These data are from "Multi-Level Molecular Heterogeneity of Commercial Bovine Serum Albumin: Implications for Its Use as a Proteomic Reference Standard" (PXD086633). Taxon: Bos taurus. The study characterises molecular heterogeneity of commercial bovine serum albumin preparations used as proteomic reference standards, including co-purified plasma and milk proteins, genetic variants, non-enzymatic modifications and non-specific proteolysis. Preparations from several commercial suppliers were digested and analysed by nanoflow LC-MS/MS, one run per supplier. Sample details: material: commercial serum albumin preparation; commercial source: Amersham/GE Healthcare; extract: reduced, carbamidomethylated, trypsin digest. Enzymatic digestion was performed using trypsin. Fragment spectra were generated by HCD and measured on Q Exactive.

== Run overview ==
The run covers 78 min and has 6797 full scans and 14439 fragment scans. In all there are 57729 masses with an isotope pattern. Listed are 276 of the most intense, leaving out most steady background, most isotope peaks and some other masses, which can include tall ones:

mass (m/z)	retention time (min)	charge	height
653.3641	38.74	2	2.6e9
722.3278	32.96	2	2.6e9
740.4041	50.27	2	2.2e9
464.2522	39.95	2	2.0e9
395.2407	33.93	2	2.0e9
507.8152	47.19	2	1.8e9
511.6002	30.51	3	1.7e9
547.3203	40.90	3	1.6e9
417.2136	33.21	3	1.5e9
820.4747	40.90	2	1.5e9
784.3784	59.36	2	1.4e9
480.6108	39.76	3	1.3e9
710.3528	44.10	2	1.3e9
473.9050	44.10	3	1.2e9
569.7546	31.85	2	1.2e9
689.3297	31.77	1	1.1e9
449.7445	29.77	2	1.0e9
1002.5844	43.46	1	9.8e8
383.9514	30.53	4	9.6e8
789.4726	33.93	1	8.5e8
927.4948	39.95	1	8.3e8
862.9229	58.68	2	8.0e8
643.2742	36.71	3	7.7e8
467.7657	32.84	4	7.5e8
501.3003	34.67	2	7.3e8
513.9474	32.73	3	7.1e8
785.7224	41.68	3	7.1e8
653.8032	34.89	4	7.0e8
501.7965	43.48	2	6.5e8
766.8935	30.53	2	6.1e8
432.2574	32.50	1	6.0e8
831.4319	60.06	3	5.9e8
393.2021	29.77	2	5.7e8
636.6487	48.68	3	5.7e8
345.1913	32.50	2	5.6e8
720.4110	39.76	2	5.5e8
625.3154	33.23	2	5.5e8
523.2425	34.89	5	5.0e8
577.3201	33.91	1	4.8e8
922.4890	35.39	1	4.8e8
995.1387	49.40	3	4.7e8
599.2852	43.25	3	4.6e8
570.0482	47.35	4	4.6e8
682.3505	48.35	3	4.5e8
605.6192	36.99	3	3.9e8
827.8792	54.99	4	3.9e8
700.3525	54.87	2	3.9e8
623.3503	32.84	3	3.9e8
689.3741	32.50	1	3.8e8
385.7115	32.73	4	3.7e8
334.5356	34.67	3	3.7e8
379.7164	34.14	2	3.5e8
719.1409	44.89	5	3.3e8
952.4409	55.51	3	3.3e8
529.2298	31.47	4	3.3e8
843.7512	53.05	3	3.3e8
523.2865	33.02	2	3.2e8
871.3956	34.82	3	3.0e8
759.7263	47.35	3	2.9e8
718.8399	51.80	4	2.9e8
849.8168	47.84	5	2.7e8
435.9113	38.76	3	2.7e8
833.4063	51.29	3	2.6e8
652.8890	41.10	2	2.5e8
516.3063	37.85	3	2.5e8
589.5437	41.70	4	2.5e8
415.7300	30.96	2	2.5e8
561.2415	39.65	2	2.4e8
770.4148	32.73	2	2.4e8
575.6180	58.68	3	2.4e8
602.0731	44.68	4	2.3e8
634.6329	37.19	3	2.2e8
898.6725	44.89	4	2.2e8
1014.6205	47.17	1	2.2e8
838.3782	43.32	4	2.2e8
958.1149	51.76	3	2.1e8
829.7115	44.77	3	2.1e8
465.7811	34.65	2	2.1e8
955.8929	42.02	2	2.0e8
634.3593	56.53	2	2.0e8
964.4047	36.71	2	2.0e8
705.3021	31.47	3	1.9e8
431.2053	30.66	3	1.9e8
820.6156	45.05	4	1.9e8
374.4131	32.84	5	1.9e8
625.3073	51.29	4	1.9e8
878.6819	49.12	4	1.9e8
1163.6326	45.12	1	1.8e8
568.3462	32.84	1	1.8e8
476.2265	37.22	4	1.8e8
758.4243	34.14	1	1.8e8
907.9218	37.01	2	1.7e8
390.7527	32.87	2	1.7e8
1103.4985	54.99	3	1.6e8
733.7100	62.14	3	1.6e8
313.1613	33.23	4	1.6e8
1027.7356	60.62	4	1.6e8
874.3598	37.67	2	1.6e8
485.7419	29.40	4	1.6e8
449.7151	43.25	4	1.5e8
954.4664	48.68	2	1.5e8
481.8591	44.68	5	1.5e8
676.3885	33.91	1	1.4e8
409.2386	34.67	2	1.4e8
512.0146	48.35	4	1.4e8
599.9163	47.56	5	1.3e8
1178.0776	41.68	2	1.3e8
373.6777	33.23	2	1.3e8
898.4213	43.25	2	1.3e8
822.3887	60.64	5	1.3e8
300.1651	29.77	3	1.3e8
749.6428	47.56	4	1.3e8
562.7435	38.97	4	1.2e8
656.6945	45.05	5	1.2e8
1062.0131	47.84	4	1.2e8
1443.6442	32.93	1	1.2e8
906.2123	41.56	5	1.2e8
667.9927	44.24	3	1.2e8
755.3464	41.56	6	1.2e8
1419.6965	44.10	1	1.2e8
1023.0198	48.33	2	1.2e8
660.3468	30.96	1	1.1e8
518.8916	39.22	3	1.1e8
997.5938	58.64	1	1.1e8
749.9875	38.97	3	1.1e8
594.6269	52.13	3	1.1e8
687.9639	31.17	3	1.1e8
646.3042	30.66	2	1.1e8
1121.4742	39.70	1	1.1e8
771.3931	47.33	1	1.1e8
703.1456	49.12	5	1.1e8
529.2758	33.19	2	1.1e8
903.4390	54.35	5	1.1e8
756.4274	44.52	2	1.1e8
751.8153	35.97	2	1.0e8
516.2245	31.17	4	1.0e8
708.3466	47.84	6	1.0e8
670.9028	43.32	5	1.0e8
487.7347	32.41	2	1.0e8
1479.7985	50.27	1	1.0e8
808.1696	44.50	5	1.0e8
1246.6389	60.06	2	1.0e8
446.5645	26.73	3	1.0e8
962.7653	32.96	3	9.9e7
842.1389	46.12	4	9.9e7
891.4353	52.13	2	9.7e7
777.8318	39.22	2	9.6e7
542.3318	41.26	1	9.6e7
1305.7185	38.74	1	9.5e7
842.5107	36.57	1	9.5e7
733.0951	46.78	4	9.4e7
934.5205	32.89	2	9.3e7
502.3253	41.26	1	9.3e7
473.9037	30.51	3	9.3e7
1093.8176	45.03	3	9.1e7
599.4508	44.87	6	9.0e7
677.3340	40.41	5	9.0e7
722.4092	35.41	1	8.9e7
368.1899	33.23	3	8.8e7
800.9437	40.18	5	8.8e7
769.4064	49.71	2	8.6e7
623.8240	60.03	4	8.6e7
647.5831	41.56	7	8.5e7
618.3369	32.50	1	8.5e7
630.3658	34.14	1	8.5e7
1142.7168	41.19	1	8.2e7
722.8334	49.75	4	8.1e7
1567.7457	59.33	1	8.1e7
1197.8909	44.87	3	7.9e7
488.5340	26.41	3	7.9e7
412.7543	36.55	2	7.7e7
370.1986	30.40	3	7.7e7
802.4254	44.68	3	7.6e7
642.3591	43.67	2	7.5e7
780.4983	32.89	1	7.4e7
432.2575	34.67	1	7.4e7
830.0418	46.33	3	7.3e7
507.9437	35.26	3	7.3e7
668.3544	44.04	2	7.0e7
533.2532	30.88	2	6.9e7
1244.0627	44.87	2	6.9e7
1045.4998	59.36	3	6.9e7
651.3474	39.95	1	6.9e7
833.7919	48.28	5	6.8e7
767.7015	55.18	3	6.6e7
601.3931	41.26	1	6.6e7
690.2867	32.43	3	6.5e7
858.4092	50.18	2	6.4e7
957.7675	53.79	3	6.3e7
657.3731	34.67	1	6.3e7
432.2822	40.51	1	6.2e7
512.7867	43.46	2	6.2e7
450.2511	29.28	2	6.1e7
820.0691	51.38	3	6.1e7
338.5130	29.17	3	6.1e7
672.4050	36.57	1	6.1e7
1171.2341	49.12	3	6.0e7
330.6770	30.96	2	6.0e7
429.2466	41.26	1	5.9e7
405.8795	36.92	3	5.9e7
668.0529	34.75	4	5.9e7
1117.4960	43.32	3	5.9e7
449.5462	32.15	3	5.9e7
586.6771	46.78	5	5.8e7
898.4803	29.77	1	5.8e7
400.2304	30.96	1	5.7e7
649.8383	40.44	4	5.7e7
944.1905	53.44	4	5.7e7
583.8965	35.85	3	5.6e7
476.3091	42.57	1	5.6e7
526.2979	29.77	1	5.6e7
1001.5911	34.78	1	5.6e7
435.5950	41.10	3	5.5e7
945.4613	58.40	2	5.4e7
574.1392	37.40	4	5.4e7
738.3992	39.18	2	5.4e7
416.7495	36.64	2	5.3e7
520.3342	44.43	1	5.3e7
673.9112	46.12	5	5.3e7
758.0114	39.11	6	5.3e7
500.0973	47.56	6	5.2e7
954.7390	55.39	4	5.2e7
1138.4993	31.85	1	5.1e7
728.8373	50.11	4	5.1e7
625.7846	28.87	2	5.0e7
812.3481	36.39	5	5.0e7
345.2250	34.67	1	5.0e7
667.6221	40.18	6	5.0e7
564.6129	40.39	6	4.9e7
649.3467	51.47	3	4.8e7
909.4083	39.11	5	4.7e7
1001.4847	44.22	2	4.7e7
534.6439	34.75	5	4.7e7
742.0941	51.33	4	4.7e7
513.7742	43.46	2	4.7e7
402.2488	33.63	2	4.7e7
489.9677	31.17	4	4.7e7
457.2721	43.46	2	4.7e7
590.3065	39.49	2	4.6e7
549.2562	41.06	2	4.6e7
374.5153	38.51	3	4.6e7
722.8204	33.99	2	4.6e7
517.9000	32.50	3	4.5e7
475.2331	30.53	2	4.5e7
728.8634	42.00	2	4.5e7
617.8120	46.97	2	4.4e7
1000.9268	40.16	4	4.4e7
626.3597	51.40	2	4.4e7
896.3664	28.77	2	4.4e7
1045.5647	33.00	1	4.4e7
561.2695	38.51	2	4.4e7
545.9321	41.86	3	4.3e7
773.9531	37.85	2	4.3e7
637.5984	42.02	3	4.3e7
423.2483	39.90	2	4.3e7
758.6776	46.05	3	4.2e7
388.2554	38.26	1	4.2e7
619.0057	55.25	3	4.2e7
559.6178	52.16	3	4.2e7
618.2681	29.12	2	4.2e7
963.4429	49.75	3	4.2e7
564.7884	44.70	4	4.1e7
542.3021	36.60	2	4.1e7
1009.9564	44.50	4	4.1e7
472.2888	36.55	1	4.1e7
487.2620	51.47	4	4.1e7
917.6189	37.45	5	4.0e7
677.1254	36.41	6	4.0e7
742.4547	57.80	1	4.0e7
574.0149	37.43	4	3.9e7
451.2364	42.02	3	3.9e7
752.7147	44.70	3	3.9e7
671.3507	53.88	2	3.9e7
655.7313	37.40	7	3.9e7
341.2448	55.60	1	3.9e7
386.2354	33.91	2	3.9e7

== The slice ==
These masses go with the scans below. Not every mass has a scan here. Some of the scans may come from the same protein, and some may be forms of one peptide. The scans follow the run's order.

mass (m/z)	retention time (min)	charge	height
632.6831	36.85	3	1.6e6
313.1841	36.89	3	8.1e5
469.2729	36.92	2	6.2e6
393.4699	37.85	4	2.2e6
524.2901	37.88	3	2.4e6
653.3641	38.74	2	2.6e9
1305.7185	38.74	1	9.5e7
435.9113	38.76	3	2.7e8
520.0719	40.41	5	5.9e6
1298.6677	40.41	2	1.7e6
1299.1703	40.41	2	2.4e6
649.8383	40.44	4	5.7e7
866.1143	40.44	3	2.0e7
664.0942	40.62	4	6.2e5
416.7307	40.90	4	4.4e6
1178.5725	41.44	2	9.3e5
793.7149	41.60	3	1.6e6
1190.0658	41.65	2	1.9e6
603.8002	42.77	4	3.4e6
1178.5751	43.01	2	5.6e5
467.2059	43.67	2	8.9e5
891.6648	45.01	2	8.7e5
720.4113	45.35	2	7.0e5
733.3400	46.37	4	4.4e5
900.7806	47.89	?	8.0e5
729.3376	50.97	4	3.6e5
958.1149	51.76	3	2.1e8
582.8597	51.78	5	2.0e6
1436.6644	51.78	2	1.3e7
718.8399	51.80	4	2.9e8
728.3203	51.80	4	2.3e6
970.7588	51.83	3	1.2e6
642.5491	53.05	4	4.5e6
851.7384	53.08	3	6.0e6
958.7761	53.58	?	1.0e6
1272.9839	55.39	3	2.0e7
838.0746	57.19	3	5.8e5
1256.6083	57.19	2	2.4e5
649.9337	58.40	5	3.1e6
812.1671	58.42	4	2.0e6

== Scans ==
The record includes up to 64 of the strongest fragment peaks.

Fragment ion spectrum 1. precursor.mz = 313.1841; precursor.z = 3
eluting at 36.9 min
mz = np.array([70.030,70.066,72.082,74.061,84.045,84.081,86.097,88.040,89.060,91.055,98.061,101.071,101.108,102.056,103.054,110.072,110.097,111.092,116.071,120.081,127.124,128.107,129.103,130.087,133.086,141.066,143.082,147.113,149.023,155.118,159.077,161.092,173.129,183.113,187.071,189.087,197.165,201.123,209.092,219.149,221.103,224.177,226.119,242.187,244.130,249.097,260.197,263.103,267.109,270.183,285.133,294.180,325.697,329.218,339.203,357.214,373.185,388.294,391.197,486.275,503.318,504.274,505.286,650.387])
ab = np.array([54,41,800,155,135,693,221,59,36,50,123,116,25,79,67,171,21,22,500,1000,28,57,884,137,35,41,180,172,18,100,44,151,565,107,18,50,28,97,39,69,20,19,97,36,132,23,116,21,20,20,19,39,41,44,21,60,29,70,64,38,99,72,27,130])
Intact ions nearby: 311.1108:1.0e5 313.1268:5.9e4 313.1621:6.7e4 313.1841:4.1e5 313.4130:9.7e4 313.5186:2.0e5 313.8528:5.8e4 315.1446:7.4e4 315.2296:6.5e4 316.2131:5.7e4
Interpreted peaks: Imm-F at 120.081, y1-H2O at 129.103, Imm-V at 72.082, Imm-K-NH3 at 84.081, Imm-L/I at 86.097, y1 at 147.113, y1^2+ at 74.061, a2 at 161.092, y1-NH3 at 130.087, y5 at 650.387, y2 at 260.197, y4 at 503.318, y3 at 388.294, FDK internal at 391.197, DKL internal at 357.214, Imm-D at 88.040, b2 at 189.087, y5^2+ at 325.697, y2-H2O at 242.187, Imm-K at 101.108
Top candidate: STVFDKLK [95%]
From: Albumin (ALB, P02769)

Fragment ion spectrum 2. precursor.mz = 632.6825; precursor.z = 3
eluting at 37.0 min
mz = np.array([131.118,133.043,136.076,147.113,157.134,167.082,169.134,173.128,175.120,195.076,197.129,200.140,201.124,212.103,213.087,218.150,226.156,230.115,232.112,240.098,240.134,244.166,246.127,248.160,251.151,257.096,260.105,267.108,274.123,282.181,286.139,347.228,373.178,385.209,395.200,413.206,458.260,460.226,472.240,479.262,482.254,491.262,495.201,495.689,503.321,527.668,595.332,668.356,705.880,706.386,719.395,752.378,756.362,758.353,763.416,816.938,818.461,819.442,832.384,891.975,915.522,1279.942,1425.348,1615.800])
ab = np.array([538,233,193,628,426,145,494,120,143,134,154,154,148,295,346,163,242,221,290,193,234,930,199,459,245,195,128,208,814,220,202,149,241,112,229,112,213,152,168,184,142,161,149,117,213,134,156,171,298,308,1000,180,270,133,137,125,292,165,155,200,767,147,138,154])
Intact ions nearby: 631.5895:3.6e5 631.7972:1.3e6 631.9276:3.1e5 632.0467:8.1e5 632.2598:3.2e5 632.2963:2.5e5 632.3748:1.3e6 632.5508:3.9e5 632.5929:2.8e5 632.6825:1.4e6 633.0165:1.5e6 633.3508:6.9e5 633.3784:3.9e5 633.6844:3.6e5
Interpreted peaks: y6 at 719.395, b2 at 274.123, y8 at 915.522, y1 at 147.113, y2 at 248.160, y12^2+ 13C at 706.386, y12^2+ at 705.880, y7 at 818.461, Imm-C(cam) at 133.043, y8^2+ at 458.260, y4 at 503.321, y15^2+ at 891.975, a2 at 246.127, VLHE internal at 479.262, b6 at 752.378, VSEK(fo) internal at 472.240, b8^2+ at 491.262, y3 at 347.228, b8-H2O^2+ at 482.254, EK(fo)V internal at 385.209, PVSE internal at 413.206
Top candidate: LC(cam)VLHEKTPVSEK(fo)VTK [90%]
From: Albumin (ALB, P02769)

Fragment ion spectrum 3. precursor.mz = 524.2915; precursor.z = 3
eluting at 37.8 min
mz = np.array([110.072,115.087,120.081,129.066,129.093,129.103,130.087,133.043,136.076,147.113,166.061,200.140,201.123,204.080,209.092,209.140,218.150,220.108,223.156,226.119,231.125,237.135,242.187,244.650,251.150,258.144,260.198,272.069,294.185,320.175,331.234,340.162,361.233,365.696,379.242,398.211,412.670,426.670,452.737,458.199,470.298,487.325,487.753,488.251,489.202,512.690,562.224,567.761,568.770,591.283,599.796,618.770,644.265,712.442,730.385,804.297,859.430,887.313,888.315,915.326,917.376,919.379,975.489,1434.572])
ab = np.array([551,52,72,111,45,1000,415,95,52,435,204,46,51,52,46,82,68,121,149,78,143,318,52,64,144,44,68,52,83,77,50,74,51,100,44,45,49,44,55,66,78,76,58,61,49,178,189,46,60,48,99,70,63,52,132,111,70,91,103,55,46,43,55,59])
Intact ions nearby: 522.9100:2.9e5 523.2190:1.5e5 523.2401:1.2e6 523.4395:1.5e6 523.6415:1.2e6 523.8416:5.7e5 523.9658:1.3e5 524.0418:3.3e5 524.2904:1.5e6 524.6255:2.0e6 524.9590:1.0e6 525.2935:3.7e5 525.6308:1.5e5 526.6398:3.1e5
Interpreted peaks: y1-H2O at 129.103, Imm-H at 110.072, y1 at 147.113, y1-NH3 at 130.087, b6 at 730.385, b6^2+ at 365.696, b10^2+ at 599.796, y4-NH3 at 470.298, y4 at 487.325, PQN internal at 340.162, b7 at 859.430, y2 at 260.198, b2 at 242.187, y6 at 712.442, b3-H2O at 361.233, HLVD(al) internal at 489.202, b10-NH3^2+ at 591.283, y10^3+ at 398.211, b3 at 379.242
Top candidate: LKHLVDEPQNLIK plus an aluminium ion in place of three protons (+23.958 Da), site not determined [90%]
From: Albumin (ALB, P02769)

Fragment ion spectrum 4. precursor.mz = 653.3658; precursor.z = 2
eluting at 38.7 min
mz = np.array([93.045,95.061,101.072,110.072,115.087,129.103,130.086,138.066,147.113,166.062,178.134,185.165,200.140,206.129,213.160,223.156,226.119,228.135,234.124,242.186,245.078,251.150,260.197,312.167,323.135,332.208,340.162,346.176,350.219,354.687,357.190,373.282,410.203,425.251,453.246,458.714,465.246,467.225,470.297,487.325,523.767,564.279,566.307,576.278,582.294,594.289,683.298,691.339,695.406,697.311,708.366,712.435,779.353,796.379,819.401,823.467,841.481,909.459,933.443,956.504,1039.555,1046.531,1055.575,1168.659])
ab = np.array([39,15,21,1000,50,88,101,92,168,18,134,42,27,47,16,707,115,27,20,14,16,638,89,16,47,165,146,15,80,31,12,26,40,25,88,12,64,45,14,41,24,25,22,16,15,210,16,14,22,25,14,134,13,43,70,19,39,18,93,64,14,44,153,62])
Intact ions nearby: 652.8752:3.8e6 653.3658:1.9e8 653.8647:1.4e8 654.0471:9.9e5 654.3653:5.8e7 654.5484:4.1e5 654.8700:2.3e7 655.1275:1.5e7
Relative to scan 3, the neutral mass is about 265.14 Da lighter. The peaks in common include that scan's y1, y2, y4 and y6. Shifted by that mass, divided by the ion's charge: scan 3's b6 to 465.246 (b4 here), b7 to 594.289 (b5 here), b10^2+ to 467.225 (b8^2+ here).
Interpreted peaks: Imm-H at 110.072, a2 at 223.156, b2 at 251.150, b5 at 594.289, y1 at 147.113, b3-H2O at 332.208, y9 at 1055.575, PQN internal at 340.162, y6 at 712.435, PQ internal at 226.119, y1-NH3 at 130.086, b8 at 933.443, y2 at 260.197, y1-H2O at 129.103, PQNL internal at 453.246, b3 at 350.219, b7 at 819.401, b4 at 465.246, y8 at 956.504, y10 at 1168.659, b8^2+ at 467.225, b9 at 1046.531, LV-CO internal at 185.165, y4 at 487.325, b7^2+ at 410.203, y7 at 841.481, NL internal at 228.135, NL-CO internal at 200.140, y3 at 373.282, b9^2+ at 523.767, y6-NH3 at 695.406, Imm-Q at 101.072, y7-H2O at 823.467, b5-H2O at 576.278, LV internal at 213.160, DE internal at 245.078, b6^2+ at 346.176, y4-NH3 at 470.297, b6 at 691.339, y2-H2O at 242.186, b8-NH3^2+ at 458.714
Top candidate: HLVDEPQNLIK [99%]
From: Albumin (ALB, P02769)

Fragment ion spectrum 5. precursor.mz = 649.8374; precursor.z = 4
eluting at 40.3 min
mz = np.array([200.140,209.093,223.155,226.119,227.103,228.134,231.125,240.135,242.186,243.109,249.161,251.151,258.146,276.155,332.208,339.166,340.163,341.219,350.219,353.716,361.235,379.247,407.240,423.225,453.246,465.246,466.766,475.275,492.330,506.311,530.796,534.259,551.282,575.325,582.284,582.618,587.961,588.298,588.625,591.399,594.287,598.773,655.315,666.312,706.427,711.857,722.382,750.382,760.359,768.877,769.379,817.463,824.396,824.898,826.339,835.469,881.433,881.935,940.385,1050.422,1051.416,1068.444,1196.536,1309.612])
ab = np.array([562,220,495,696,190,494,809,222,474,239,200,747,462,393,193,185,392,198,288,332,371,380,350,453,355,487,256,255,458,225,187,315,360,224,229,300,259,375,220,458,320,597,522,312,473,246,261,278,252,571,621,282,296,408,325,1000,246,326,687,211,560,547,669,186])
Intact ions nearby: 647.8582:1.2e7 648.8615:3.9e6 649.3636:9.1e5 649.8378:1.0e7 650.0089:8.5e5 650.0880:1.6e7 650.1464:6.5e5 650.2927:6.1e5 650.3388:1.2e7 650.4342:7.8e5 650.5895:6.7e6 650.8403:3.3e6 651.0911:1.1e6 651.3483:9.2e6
Interpreted peaks: b7 at 835.469, HL internal at 251.151, PQ internal at 226.119, y7 at 940.385, y9 at 1196.536, y12^2+ 13C at 769.379, y9^2+ at 598.773, y12^2+ at 768.877, NL-CO internal at 200.140, y8-NH3 at 1051.416, y8 at 1068.444, y10^2+ at 655.315, HL-CO internal at 223.155, NL internal at 228.134, HLVD internal at 465.246, b2 at 242.186, b6 at 706.427, y2-H2O at 258.146, b4 at 492.330, b5 at 591.399, y3 at 423.225, y13-NH3^2+ 13C at 824.898, y2 at 276.155, PQN internal at 340.163, b3 at 379.247, y14^3+ 13C at 588.298, b3-H2O at 361.235, y4 at 551.282, PQNL internal at 453.246, b6^2+ at 353.716, y14^2+ 13C at 881.935, y6 at 826.339, y4-NH3 at 534.259, y5 at 666.312, y13-NH3^2+ at 824.396, HLV internal at 350.219, b7-H2O at 817.463, y14^3+ at 587.961, b8^2+ at 466.766, y12-NH3^2+ at 760.359, y11^2+ at 711.857, y14^2+ at 881.433, QN internal at 243.109, EP-H2O internal at 209.093, y8-H2O at 1050.422, NLI internal at 341.219, EP internal at 227.103, b9^2+ at 530.796, y10 at 1309.612
Top candidate: LKHLVDEPQNLIKQNC(cam)DQFEK [99%]
From: Albumin (ALB, P02769)

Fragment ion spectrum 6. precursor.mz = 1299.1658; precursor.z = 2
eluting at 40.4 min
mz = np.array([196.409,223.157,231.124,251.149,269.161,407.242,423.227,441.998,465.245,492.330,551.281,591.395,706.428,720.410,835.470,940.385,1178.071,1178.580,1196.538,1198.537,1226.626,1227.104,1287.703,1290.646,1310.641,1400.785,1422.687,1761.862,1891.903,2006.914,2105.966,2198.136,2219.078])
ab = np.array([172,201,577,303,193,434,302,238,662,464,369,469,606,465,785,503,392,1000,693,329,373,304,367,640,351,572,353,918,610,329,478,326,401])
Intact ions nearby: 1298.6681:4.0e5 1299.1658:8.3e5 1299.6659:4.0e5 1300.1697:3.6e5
Interpreted peaks: y19^2+ 13C at 1178.580, y14 at 1761.862, b7 at 835.470, y9 at 1196.538, HLVD internal at 465.245, b6 at 706.428, b12 at 1400.785, y7 at 940.385, b5 at 591.395, b4 at 492.330, y19^2+ at 1178.071, y4 at 551.281, b11 at 1287.703, y11 at 1422.687, HL internal at 251.149, y3 at 423.227, HL-CO internal at 223.157
Top candidate: LKHLVDEPQNLIKQNC(cam)DQFEK with an M+1 precursor [85%]
From: Albumin (ALB, P02769)

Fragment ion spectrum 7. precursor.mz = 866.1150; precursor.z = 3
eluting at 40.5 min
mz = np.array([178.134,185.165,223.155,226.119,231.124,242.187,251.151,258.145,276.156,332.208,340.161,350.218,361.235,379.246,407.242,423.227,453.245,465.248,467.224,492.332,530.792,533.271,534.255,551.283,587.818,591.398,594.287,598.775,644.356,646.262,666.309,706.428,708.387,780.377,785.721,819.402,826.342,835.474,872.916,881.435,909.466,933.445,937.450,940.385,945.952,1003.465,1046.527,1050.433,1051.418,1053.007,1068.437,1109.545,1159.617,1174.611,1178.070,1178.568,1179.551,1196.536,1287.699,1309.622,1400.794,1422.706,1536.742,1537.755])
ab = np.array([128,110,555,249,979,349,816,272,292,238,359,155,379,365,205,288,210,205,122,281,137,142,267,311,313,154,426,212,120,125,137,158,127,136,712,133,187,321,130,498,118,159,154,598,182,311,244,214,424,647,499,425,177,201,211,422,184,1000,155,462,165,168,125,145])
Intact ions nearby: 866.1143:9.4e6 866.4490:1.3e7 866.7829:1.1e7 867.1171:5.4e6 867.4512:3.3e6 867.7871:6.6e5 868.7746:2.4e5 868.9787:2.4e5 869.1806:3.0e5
The same neutral mass as scan 5, in a different charge state and at about the same time. Recurring here: scan 5's y5, y6, y7, y8, y9, y9^2+, y10 and y14^2+.
Interpreted peaks: y9 at 1196.536, HL internal at 251.151, y19^3+ at 785.721, y17^2+ at 1053.007, y7 at 940.385, HL-CO internal at 223.155, y8 at 1068.437, y14^2+ at 881.435, y10 at 1309.622, y18^2+ at 1109.545, y8-NH3 at 1051.418, y19^2+ 13C at 1178.568, b3-H2O at 361.235, b3 at 379.246, PQN internal at 340.161, b2 at 242.187, b7 at 835.474, b10^2+ at 587.818, y4 at 551.283, y16^2+ at 1003.465, y2 at 276.156, y3 at 423.227, b4 at 492.332, y2-H2O at 258.145, y4-NH3 at 534.255, PQ internal at 226.119, y8-H2O at 1050.433, y9^2+ at 598.775, y19^2+ at 1178.070, PQNL internal at 453.245, HLVD internal at 465.248, b10 at 1174.611, y6 at 826.342, y15^2+ at 945.952, y11 at 1422.706, b12 at 1400.794, b6 at 706.428, HLV internal at 350.218, b11 at 1287.699, b5 at 591.398, y15-NH3^2+ at 937.450, y12 13C at 1537.755, y4-H2O at 533.271, b9^2+ at 530.792, y5 at 666.309, y14-NH3^2+ at 872.916, y12 at 1536.742, b11^2+ at 644.356
Top candidate: LKHLVDEPQNLIKQNC(cam)DQFEK [99%]
From: Albumin (ALB, P02769)

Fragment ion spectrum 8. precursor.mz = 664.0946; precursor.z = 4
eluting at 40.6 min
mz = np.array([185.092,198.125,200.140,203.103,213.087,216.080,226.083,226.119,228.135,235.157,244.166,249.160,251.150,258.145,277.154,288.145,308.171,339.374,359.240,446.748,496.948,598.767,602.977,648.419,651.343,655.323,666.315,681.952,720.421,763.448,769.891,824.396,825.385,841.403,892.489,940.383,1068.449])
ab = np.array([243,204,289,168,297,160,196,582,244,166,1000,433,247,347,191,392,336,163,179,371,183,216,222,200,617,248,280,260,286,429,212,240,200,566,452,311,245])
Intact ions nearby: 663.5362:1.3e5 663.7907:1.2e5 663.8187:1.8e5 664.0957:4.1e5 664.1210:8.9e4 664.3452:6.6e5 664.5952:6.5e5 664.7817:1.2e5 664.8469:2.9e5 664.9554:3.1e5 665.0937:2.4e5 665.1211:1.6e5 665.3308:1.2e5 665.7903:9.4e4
Interpreted peaks: b7 at 892.489, b6 at 763.448, b7^2+ at 446.748, y2-H2O at 258.145, y7 at 940.383, y5 at 666.315, y10^2+ at 655.323, y8 at 1068.449, y13-NH3^2+ at 824.396, y9^2+ at 598.767, b5 at 648.419
Top candidate: LKH(cam)LVDEPQNLIKQNC(cam)DQFEK [25%]; alternatively LK(cam)HLVDEPQNLIKQNC(cam)DQFEK [10%]
Too few site-determining ions to place the modification firmly.
From: Albumin (ALB, P02769), if the peptide is right

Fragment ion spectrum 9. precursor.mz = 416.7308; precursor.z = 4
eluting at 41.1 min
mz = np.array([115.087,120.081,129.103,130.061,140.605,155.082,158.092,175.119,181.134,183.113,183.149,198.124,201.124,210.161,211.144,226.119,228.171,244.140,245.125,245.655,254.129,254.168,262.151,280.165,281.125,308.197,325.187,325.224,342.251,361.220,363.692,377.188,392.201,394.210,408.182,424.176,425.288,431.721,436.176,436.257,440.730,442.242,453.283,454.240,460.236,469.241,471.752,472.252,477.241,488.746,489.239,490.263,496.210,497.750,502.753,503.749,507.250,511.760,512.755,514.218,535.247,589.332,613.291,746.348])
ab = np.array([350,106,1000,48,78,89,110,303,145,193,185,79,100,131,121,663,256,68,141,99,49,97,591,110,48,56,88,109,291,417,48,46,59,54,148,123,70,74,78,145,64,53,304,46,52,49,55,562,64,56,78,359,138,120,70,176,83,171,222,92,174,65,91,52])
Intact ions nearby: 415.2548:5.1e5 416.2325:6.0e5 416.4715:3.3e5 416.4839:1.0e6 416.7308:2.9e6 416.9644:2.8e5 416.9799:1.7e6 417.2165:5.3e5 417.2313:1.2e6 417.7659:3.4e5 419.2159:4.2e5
Interpreted peaks: y2 at 262.151, y3 at 361.220, b4 at 453.283, y1 at 175.119, b2 at 228.171, b4-NH3 at 436.257, y2-NH3 at 245.125, y4-H2O at 496.210, b2-H2O at 210.161, b2-NH3 at 211.144, y1-NH3 at 158.092, b3 at 325.224, y4 at 514.218, y5 at 613.291, VPQ internal at 325.187, a4 at 425.288, y2-H2O at 244.140, b3-NH3 at 308.197, y6^2+ at 363.692
Top candidate: KVPQVSTPTLVEVSR + an aluminium ion in place of three protons (+23.958 Da) (site open) [90%]
From: Albumin (ALB, P02769)

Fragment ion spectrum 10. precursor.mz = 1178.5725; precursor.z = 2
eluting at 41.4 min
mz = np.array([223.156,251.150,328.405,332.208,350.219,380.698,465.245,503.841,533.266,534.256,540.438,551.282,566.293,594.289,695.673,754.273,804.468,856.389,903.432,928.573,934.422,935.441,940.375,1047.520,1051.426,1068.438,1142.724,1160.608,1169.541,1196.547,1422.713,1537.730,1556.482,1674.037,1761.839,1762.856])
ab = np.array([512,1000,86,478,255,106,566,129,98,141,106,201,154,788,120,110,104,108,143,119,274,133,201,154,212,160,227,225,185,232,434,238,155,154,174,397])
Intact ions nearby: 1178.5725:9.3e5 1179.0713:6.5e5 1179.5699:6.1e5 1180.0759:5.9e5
Against scan 5, this peptide measures about 240.19 Da lighter. Recurring here: scan 5's y4, y7, y8 and y9.
Interpreted peaks: b2 at 251.150, b5 at 594.289, b4 at 465.245, a2 at 223.156, b3-H2O at 332.208, y11 at 1422.713, y14 at 1762.856, b8 at 934.422, b3 at 350.219, y12 at 1537.730, y9 at 1196.547, b10 at 1160.608, y8-NH3 at 1051.426, y4 at 551.282, y7 at 940.375, prec-H2O^2+ at 1169.541, y8 at 1068.438, b9 at 1047.520, a5 at 566.293, b15^2+ at 903.432, y4-NH3 at 534.256, y4-H2O at 533.266
Top candidate: HLVDEPQN(deam)LIKQNC(cam)DQFEK [98%]
From: Albumin (ALB, P02769)

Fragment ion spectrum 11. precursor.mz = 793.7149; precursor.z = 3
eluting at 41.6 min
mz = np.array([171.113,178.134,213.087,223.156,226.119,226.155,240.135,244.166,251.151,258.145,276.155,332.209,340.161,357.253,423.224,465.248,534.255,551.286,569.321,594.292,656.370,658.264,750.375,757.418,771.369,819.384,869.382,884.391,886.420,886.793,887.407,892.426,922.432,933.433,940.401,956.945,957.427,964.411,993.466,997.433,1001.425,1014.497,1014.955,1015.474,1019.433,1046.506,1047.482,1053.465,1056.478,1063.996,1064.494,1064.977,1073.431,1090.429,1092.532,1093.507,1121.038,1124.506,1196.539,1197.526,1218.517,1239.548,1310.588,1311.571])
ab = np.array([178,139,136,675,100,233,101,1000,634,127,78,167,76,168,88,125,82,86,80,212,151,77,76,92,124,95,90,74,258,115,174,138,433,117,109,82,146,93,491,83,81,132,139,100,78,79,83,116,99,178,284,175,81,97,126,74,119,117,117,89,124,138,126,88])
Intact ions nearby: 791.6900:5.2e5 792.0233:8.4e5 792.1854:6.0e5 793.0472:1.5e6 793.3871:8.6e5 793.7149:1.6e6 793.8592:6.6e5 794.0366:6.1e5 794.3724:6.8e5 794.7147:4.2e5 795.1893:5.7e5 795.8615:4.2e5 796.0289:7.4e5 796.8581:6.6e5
Interpreted peaks: none
Top candidate: no peptide assigned

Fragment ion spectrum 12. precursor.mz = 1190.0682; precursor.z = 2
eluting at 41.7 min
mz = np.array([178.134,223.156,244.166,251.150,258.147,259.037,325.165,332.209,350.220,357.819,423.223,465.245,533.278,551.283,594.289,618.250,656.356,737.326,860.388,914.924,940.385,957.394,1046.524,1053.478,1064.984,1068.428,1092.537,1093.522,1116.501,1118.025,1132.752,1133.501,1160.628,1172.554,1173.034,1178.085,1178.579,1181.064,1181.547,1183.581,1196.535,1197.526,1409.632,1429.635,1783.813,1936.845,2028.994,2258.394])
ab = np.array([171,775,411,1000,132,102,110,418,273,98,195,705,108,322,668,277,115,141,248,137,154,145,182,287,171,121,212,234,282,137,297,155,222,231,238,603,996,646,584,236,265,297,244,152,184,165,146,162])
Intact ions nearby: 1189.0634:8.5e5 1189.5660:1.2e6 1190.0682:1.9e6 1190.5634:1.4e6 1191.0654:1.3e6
Relative to scan 10, this peptide measures about 22.99 Da heavier. Recurring here: scan 10's b2, b3, b4, y4, y7, y8 and y9. Shifted by that mass, divided by the ion's charge: scan 10's b8 to 957.394, b10 to 1183.581, b15^2+ to 914.924.
Interpreted peaks: b2 at 251.150, a2 at 223.156, b4 at 465.245, prec-H2O^2+ at 1181.064, prec-NH3^2+ at 1181.547, b3-H2O at 332.209, y4 at 551.283, b9-NH3 at 1053.478, b5 at 618.250, b3 at 350.220, y9 at 1196.535, b10 at 1183.581, y3 at 423.223, y17^2+ at 1064.984, y7 at 940.385, b8 at 957.394, b15^2+ at 914.924, y2-H2O at 258.147, y8 at 1068.428, y4-H2O at 533.278
Top candidate: HLVDEPQNLIKQNC(cam)DQFEK with an aluminium ion in place of three protons (+23.958 Da); the site is not settled [90%]
From: Albumin (ALB, P02769)

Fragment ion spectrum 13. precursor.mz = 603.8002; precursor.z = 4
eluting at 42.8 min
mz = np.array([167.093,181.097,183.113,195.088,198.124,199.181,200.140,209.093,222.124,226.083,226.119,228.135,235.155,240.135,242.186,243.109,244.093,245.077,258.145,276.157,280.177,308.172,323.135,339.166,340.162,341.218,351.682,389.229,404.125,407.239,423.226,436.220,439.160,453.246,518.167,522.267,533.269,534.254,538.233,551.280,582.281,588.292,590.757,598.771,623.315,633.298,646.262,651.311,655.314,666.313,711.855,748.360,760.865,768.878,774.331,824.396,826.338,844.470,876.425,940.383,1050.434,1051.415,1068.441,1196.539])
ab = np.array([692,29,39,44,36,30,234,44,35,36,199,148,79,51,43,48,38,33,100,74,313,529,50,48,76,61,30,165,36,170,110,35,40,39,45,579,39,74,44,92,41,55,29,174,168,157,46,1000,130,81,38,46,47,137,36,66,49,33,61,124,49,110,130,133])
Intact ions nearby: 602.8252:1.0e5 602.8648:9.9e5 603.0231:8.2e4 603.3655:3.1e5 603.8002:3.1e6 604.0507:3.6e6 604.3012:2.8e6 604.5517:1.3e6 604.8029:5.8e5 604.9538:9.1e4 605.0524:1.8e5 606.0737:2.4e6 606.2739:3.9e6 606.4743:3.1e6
Against scan 12, the neutral mass is about 33.05 Da heavier. Recurring here: scan 12's y3, y4, y7, y8 and y9. Shifted by that mass: that scan's b5 to 651.311.
Interpreted peaks: b5 at 651.311, a1 at 167.093, b4 at 522.267, b2 at 308.172, a2 at 280.177, NL-CO internal at 200.140, PQ internal at 226.119, y9^2+ at 598.771, b3 at 407.239, a5 at 623.315, b3-H2O at 389.229, b5-H2O at 633.298, NL internal at 228.135, y12^2+ at 768.878, y9 at 1196.539, y8 at 1068.441, y10^2+ at 655.314, y7 at 940.383, y3 at 423.226, y8-NH3 at 1051.415, y2-H2O at 258.145, y4 at 551.280, y5 at 666.313, PQN internal at 340.162, y4-NH3 at 534.254, y2 at 276.157, y13-NH3^2+ at 824.396, NLI internal at 341.218, b7 at 876.425, y6 at 826.338, y8-H2O at 1050.434, QN internal at 243.109, b6 at 748.360, QNC(cam)D internal at 518.167, IK internal at 242.186, y4-H2O at 533.269, PQNL internal at 453.246, DQ internal at 244.093, y11^2+ at 711.855, C(cam)DQ internal at 404.125, PQ-CO internal at 198.124, DE internal at 245.077
Top candidate: H(cam)LVDEPQNLIKQNC(cam)DQFEK [60%]; alternatively (cam)-HLVDEPQNLIKQNC(cam)DQFEK [30%]
Too few site-determining ions to place the modification firmly.
From: Albumin (ALB, P02769)

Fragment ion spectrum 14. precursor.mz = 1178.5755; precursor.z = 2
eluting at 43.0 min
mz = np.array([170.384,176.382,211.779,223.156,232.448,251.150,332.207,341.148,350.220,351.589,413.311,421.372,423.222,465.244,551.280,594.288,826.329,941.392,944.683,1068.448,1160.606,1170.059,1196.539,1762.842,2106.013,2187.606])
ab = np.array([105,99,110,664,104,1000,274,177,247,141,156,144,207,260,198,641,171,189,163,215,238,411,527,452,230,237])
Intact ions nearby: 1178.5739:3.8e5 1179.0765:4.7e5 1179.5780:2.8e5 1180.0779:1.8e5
Interpreted peaks: b2 at 251.150, a2 at 223.156, b5 at 594.288, y9 at 1196.539, y14 at 1762.842, prec-NH3^2+ at 1170.059, b3-H2O at 332.207, b4 at 465.244, b3 at 350.220, b10 at 1160.606, y17 at 2106.013, y8 at 1068.448, y3 at 423.222, y4 at 551.280, PQN(deam) internal at 341.148, y6 at 826.329
Top candidate: HLVDEPQN(deam)LIKQNC(cam)DQFEK [50%]; alternatively HLVDEPQ(deam)NLIKQNC(cam)DQFEK [45%]
Too few site-determining ions to place the modification firmly.
From: Albumin (ALB, P02769)

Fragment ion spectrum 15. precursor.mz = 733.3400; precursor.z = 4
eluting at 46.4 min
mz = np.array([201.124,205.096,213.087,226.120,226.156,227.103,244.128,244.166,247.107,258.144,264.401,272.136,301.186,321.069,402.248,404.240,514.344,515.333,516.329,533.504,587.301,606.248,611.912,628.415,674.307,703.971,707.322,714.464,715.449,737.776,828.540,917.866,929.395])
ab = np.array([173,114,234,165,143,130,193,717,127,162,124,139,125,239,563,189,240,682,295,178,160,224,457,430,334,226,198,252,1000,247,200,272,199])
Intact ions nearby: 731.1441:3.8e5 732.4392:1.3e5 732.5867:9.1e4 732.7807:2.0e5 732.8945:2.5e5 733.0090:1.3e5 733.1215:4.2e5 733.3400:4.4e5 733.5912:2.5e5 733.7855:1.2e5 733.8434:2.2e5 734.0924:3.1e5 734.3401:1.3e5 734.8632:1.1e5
Interpreted peaks: y6 at 715.449, y4 at 515.333, y3 at 402.248, y5 at 628.415, b2 at 321.069, y7 at 828.540, y2-NH3 at 272.136
Top candidate: C(cam)C(cam)TK(ac)PESERM(ox)PC(cam)TEDYLSLILNR [90%]
From: Albumin (ALB, P02769)

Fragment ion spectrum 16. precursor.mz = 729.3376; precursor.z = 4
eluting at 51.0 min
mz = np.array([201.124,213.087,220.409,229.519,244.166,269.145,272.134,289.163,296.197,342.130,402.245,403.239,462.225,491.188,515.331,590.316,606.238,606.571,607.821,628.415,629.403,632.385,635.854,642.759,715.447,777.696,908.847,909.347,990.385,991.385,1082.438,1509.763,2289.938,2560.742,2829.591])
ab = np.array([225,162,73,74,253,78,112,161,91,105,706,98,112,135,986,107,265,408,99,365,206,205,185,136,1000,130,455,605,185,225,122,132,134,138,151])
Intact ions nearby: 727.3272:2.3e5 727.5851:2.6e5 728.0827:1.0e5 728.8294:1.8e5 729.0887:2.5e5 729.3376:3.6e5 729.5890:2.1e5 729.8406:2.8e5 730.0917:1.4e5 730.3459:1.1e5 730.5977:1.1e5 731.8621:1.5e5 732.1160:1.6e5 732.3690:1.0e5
Compared with scan 15, this peptide measures about 16.01 Da lighter. The peaks in common include that scan's y3, y4, y5 and y6.
Interpreted peaks: y6 at 715.447, y4 at 515.331, y3 at 402.245, y5 at 628.415, y2 at 289.163, y2-NH3 at 272.134
Top candidate: C(cam)C(cam)TK(ac)PESERMPC(cam)TEDYLSLILNR [60%]
From: Albumin (ALB, P02769), if the peptide is right

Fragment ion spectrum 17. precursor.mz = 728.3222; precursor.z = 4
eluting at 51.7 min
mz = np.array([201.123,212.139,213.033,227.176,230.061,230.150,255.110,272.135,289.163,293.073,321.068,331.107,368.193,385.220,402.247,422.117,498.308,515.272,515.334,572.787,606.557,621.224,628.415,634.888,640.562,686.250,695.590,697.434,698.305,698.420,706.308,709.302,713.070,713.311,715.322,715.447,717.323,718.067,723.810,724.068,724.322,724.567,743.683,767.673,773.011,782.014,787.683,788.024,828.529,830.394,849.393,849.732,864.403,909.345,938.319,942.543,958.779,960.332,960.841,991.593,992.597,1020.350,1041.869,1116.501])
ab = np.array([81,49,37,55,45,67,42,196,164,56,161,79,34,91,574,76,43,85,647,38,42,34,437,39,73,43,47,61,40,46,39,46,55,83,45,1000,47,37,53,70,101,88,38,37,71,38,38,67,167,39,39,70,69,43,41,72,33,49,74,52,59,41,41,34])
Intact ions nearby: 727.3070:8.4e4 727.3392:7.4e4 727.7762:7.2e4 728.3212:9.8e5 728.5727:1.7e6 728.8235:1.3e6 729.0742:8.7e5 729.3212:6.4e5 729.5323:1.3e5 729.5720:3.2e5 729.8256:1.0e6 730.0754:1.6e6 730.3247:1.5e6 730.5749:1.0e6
Relative to scan 15, the neutral mass is about 20.07 Da lighter. Recurring here: scan 15's b2, y3, y4, y5, y6 and y7.
Interpreted peaks: y6 at 715.447, y4 at 515.334, y3 at 402.247, y5 at 628.415, y2-NH3 at 272.135, y7 at 828.529, y2 at 289.163, b2 at 321.068, prec-NH3^4+ 13C at 724.322, y3-NH3 at 385.220, prec-NH3^4+ 13C2 at 724.567, LS internal at 201.123, b3 at 422.117, b15^2+ 13C at 960.841, b15^3+ at 640.562, prec-NH3^4+ at 724.068, TK internal at 230.150, y19^3+ 13C at 788.024, y6-H2O at 697.434, y8 13C at 992.597, a2 at 293.073, LI internal at 227.176, prec-H2O^4+ at 723.810, y8 at 991.593, b15^2+ at 960.332, TK-H2O internal at 212.139, y6-NH3 at 698.420, y4-NH3 at 498.308, b16^2+ at 1041.869, y20^3+ at 830.394, y19^3+ at 787.683, y9^2+ at 572.787
Top candidate: C(cam)C(cam)TKPESERMPC(cam)TEDYLSLILNR with a calcium ion in place of two protons (+37.947 Da) (unlocalised) [90%]
From: Albumin (ALB, P02769)

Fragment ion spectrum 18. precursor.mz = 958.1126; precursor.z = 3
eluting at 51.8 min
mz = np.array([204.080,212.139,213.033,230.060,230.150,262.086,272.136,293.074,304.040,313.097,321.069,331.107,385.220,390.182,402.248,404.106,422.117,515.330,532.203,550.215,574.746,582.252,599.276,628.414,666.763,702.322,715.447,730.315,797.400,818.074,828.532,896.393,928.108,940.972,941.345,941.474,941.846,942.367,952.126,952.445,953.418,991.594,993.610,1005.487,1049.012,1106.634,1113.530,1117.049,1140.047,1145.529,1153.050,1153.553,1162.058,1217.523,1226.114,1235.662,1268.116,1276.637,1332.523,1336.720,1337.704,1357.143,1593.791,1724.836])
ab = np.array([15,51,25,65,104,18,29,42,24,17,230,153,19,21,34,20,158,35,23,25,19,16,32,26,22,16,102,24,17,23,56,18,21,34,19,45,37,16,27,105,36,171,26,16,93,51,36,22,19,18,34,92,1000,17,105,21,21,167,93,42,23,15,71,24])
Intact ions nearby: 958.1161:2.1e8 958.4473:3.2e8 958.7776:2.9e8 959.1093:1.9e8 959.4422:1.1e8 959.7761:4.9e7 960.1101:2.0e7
Against scan 17, this peptide measures about 37.94 Da lighter. The peaks in common include scan 17's b2, b3, y3, y4, y5, y6, y7 and y8.
Interpreted peaks: y19^2+ at 1162.058, b2 at 321.069, y8 at 991.594, y21^2+ at 1276.637, b3 at 422.117, y20^2+ at 1226.114, TK internal at 230.150, y6 at 715.447, y17^2+ at 1049.012, y19-NH3^2+ at 1153.553, y13 at 1593.791, y7 at 828.532, y9 at 1106.634, TK-H2O internal at 212.139, y15^2+ 13C at 941.474, a2 at 293.074, y11 at 1336.720, y18^2+ at 1113.530, y4 at 515.330, y19-H2O^2+ at 1153.050, y15^2+ at 940.972, y3 at 402.248, PESER internal at 599.276, y2-NH3 at 272.136, y5 at 628.414, b4 at 550.215, y14 at 1724.836, PESERM internal at 730.315, b4-H2O at 532.203, y10 at 1235.662, C(cam)TK internal at 390.182, y21-NH3^2+ at 1268.116, b3-H2O at 404.106, b9^2+ at 574.746, y3-NH3 at 385.220, C(cam)T internal at 262.086, y13^2+ at 797.400, y16^2+ at 1005.487
Top candidate: C(cam)C(cam)TKPESERMPC(cam)TEDYLSLILNR [99%]
From: Albumin (ALB, P02769)

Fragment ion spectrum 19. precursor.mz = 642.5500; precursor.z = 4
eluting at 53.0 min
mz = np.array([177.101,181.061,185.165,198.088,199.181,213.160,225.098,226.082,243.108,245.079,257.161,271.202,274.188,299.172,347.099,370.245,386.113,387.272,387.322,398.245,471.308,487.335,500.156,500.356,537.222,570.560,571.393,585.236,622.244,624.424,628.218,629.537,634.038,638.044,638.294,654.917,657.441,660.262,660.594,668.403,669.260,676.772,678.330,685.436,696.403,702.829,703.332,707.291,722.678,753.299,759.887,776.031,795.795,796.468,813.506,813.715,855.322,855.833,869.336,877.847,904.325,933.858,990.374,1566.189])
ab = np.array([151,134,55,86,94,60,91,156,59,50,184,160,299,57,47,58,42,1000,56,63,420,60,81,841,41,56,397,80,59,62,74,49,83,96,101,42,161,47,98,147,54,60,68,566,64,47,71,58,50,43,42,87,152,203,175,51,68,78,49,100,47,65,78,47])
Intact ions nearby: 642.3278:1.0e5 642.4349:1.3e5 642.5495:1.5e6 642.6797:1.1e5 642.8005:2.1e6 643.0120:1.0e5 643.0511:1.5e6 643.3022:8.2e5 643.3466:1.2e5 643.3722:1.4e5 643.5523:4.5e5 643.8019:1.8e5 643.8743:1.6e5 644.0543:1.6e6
Interpreted peaks: y3 at 387.272, y4 at 500.356, y6 at 685.436, y5 at 571.393, y2 at 274.188, y7-NH3 at 796.468, y2-NH3 at 257.161, y7 at 813.506, b2-NH3 at 226.082, b13-NH3^2+ at 795.795, y6-NH3 at 668.403, prec-NH3^4+ at 638.294, b14^2+ at 877.847, prec-H2O^4+ at 638.044, b2-H2O at 225.098, b4-H2O at 500.156, b16-NH3^2+ at 990.374, b5-H2O at 628.218, y12^2+ 13C at 703.332, IV internal at 213.160, b2 at 243.108, y3-NH3 at 370.245, NAL internal at 299.172, IV-CO internal at 185.165, y20^3+ at 813.715, b14-NH3^2+ at 869.336, b7-H2O at 904.325, y12^2+ at 702.829, b3-NH3 at 386.113
Top candidate: QNC(cam)DQFEKLGEYGFQNALIVR plus a calcium ion in place of two protons (+37.947 Da), site not determined [40%]
From: Albumin (ALB, P02769), if the peptide is right

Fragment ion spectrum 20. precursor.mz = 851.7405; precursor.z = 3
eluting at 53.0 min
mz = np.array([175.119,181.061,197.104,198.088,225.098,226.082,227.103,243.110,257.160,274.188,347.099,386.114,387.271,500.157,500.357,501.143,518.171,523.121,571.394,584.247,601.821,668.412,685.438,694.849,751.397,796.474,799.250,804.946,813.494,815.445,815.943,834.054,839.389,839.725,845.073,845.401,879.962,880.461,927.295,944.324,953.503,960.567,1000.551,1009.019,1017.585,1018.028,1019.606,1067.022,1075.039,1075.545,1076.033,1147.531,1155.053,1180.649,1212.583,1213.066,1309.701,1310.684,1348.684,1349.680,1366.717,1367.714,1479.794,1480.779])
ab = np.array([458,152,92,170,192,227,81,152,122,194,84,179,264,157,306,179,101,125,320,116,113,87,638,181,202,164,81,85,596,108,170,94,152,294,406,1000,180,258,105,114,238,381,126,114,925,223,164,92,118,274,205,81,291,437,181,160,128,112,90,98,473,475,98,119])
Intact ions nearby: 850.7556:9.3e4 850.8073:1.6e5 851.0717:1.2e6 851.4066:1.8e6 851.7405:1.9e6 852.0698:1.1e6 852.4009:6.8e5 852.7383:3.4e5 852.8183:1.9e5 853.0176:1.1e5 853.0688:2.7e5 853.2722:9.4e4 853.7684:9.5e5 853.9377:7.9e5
Interpreted peaks: y9 at 1017.585, y6 at 685.438, y7 at 813.494, y12 13C at 1367.714, y12 at 1366.717, y1 at 175.119, y10 at 1180.649, y8 at 960.567, y5 at 571.394, y4 at 500.357, y3 at 387.271, b2-NH3 at 226.082, y18^2+ at 1076.033, y2 at 274.188, b2-H2O at 225.098, b3-NH3 at 386.114, b4-NH3 at 501.143, y7-NH3 at 796.474, y20^2+ at 1213.066, b4-H2O at 500.157, b2 at 243.110, y11 at 1309.701, y9-NH3 at 1000.551, y2-NH3 at 257.160, b4 at 518.171, y12-NH3 at 1349.680, y13 at 1479.794, y18-H2O^2+ at 1067.022, y6-NH3 at 668.412, y19-NH3^2+ at 1147.531
Top candidate: QNC(cam)DQFEKLGEYGFQNALIVR and an aluminium ion in place of three protons (+23.958 Da), position not fixed by the fragments [90%]
From: Albumin (ALB, P02769)

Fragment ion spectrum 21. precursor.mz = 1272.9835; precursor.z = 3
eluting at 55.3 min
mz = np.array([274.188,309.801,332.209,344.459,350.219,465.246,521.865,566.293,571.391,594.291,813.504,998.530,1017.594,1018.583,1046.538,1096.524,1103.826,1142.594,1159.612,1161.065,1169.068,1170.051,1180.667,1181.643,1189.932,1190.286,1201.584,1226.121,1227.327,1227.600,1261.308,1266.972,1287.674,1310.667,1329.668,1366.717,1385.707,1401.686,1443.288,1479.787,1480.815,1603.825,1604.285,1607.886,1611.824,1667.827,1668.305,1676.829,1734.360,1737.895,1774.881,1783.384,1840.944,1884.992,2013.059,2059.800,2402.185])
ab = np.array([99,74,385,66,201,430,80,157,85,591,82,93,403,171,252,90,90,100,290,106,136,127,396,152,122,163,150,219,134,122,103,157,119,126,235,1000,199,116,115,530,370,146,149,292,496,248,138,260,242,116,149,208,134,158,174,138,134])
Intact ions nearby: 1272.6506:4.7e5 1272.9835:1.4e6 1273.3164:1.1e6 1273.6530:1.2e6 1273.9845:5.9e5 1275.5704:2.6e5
Interpreted peaks: y12 at 1366.717, b5 at 594.291, y13 at 1479.787, y27^2+ at 1611.824, b4 at 465.246, y9 at 1017.594, y10 at 1180.667, b3-H2O at 332.209, y14 at 1607.886, b10 at 1159.612, b9 at 1046.538, y28-NH3^2+ at 1667.827, y30^2+ at 1783.384, b3 at 350.219, y23^2+ at 1385.707, a5 at 566.293, prec-NH3^3+ at 1266.972, y30-NH3^2+ at 1774.881, b19^2+ at 1169.068, b10-NH3 at 1142.594, y2 at 274.188, b18-NH3^2+ at 1096.524, y5 at 571.391, y7 at 813.504
Top candidate: HLVDEPQNLIKQNC(cam)DQFEKLGEYGFQNALIVR with an M+1 precursor [55%]; alternatively HLVDEPQNLIKQNC(cam)DQ(deam)FEKLGEYGFQNALIVR [20%]; alternatively HLVDEPQNLIKQN(deam)C(cam)DQFEKLGEYGFQNALIVR [5%]
From: Albumin (ALB, P02769)

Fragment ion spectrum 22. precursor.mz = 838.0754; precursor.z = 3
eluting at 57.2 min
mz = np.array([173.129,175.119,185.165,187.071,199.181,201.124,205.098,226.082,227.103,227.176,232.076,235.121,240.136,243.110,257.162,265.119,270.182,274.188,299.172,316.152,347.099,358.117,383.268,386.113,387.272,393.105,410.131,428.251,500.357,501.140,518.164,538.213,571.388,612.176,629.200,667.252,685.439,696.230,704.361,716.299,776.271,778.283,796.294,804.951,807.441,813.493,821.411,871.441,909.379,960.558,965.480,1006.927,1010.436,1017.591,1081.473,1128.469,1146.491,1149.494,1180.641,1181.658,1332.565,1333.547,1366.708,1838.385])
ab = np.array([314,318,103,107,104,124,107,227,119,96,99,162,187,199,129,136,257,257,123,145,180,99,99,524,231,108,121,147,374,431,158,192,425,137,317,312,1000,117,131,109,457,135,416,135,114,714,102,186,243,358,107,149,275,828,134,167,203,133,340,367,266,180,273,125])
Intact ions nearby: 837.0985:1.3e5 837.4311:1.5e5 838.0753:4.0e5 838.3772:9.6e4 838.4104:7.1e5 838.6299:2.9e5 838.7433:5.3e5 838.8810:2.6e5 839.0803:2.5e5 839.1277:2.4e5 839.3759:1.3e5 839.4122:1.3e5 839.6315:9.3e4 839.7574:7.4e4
Against scan 20, this peptide measures about 41.00 Da lighter. Shared peaks include scan 20's y4, y5, y6, y7, y8, y9, y10 and y12.
Interpreted peaks: y6 at 685.439, y9 at 1017.591, y7 at 813.493, b3 at 386.113, b6 at 776.271, b4 at 501.140, y5 at 571.388, y4 at 500.357, y8 at 960.558, y10 at 1180.641, y1 at 175.119, b5 at 629.200, y12 at 1366.708, b11 at 1332.565, y2 at 274.188, y3 at 387.272, b2 at 226.082, b9 at 1146.491, QN internal at 243.110, b9-H2O at 1128.469, NC(cam)DQ internal at 518.164, b17^2+ at 1006.927, EKLG internal at 428.251, b5-NH3 at 612.176, y2-NH3 at 257.162, NAL internal at 299.172, GF internal at 205.098, GE internal at 187.071, LI-CO internal at 199.181, a3 at 358.117, LI internal at 227.176
Top candidate: (pyro)-QNC(cam)DQFEKLGEYGFQNALIVR [99%]
From: Albumin (ALB, P02769)

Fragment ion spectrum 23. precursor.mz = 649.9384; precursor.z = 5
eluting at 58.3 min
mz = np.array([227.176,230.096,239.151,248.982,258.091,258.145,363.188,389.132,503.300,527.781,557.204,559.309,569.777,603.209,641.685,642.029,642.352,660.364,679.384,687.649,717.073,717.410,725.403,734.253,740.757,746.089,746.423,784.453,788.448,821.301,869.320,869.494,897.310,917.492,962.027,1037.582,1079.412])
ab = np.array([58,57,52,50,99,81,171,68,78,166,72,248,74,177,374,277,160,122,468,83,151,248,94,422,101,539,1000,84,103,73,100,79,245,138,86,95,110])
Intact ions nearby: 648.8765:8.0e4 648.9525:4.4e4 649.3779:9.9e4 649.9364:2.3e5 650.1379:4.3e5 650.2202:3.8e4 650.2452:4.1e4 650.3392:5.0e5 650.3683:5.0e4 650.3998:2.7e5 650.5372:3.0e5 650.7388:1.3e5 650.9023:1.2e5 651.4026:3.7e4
Interpreted peaks: y19^3+ 13C at 746.423, y19^3+ at 746.089, y17^3+ at 679.384, b6 at 734.253, y16^3+ at 641.685, y18^3+ 13C at 717.410, y5 at 559.309, b7 at 897.310, PC(cam)TED internal at 603.209, y3 at 363.188, y9^2+ at 527.781, y6-H2O at 642.352, y18^3+ at 717.073, y8 at 917.492, y6 at 660.364, b9-H2O at 1079.412, y7 at 788.448, a7 at 869.320, PC(cam) internal at 258.091, y16^2+ at 962.027, y2-H2O at 258.145, b3 at 389.132, LI internal at 227.176, PC(cam)-CO internal at 230.096
Top candidate: MPC(cam)TEDYLSLILNRLC(cam)VLHEKTPVSEK [99%]
From: Albumin (ALB, P02769)

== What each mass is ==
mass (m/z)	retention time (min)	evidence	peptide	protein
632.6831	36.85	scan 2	LC(cam)VLHEKTPVSEK(fo)VTK	ALB
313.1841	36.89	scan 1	STVFDKLK	ALB
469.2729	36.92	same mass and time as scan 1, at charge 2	STVFDKLK	ALB
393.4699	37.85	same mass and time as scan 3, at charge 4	LKHLVDEPQNLIK plus an aluminium ion in place of three protons (+23.958 Da), site not determined	ALB
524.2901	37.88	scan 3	LKHLVDEPQNLIK, carrying an aluminium ion in place of three protons (+23.958 Da) at an undetermined site	ALB
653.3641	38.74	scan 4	HLVDEPQNLIK	ALB
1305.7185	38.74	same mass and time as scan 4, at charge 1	HLVDEPQNLIK	ALB
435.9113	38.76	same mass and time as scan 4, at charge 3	HLVDEPQNLIK	ALB
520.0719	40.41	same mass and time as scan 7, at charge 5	LKHLVDEPQNLIKQNC(cam)DQFEK	ALB
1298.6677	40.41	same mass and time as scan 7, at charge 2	LKHLVDEPQNLIKQNC(cam)DQFEK	ALB
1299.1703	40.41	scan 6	LKHLVDEPQNLIKQNC(cam)DQFEK with an M+1 precursor	ALB
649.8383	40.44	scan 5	LKHLVDEPQNLIKQNC(cam)DQFEK	ALB
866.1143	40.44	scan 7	LKHLVDEPQNLIKQNC(cam)DQFEK	ALB
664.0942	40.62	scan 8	LKH(cam)LVDEPQNLIKQNC(cam)DQFEK (only a guess)	ALB, if the peptide is right
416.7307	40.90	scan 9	KVPQVSTPTLVEVSR with an aluminium ion in place of three protons (+23.958 Da) (unlocalised)	ALB
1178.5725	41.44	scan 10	HLVDEPQN(deam)LIKQNC(cam)DQFEK	ALB
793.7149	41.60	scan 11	unassigned	-
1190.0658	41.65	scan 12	HLVDEPQNLIKQNC(cam)DQFEK plus an aluminium ion in place of three protons (+23.958 Da), site not determined	ALB
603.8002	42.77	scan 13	H(cam)LVDEPQNLIKQNC(cam)DQFEK (site uncertain)	ALB
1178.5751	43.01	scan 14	HLVDEPQN(deam)LIKQNC(cam)DQFEK (site uncertain)	ALB
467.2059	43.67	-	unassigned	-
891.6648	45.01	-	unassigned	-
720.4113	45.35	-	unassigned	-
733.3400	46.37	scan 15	C(cam)C(cam)TK(ac)PESERM(ox)PC(cam)TEDYLSLILNR	ALB
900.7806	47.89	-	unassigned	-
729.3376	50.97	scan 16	C(cam)C(cam)TK(ac)PESERMPC(cam)TEDYLSLILNR (uncertain)	ALB, if the peptide is right
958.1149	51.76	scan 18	C(cam)C(cam)TKPESERMPC(cam)TEDYLSLILNR	ALB
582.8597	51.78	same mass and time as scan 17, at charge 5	C(cam)C(cam)TKPESERMPC(cam)TEDYLSLILNR + a calcium ion in place of two protons (+37.947 Da) (site open)	ALB
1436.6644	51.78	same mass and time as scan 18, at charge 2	C(cam)C(cam)TKPESERMPC(cam)TEDYLSLILNR	ALB
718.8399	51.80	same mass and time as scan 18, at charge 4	C(cam)C(cam)TKPESERMPC(cam)TEDYLSLILNR	ALB
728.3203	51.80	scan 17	C(cam)C(cam)TKPESERMPC(cam)TEDYLSLILNR with a calcium ion in place of two protons (+37.947 Da); the site is not settled	ALB
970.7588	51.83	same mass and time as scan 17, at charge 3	C(cam)C(cam)TKPESERMPC(cam)TEDYLSLILNR with a calcium ion in place of two protons (+37.947 Da); the site is not settled	ALB
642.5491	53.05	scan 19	QNC(cam)DQFEKLGEYGFQNALIVR plus a calcium ion in place of two protons (+37.947 Da), site not determined (only a guess)	ALB, if the peptide is right
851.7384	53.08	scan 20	QNC(cam)DQFEKLGEYGFQNALIVR, carrying an aluminium ion in place of three protons (+23.958 Da) at an undetermined site	ALB
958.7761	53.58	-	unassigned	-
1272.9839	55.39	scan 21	HLVDEPQNLIKQNC(cam)DQFEKLGEYGFQNALIVR with an M+1 precursor (modification uncertain)	ALB
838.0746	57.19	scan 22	(pyro)-QNC(cam)DQFEKLGEYGFQNALIVR	ALB
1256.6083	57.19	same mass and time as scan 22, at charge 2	(pyro)-QNC(cam)DQFEKLGEYGFQNALIVR	ALB
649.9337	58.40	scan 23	MPC(cam)TEDYLSLILNRLC(cam)VLHEKTPVSEK	ALB
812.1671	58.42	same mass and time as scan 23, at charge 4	MPC(cam)TEDYLSLILNRLC(cam)VLHEKTPVSEK	ALB

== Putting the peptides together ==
- Scans 1, 2, 3, 4, 5, 6, 7, 9, 10, 12, 13, 14, 15, 17, 18, 20, 21, 22 and 23: 11 peptides of Albumin (ALB, P02769). These scans cover residues 394-433, 437-451 and 460-498 of its 607 residues. Scans 8, 16 and 19 may belong here too.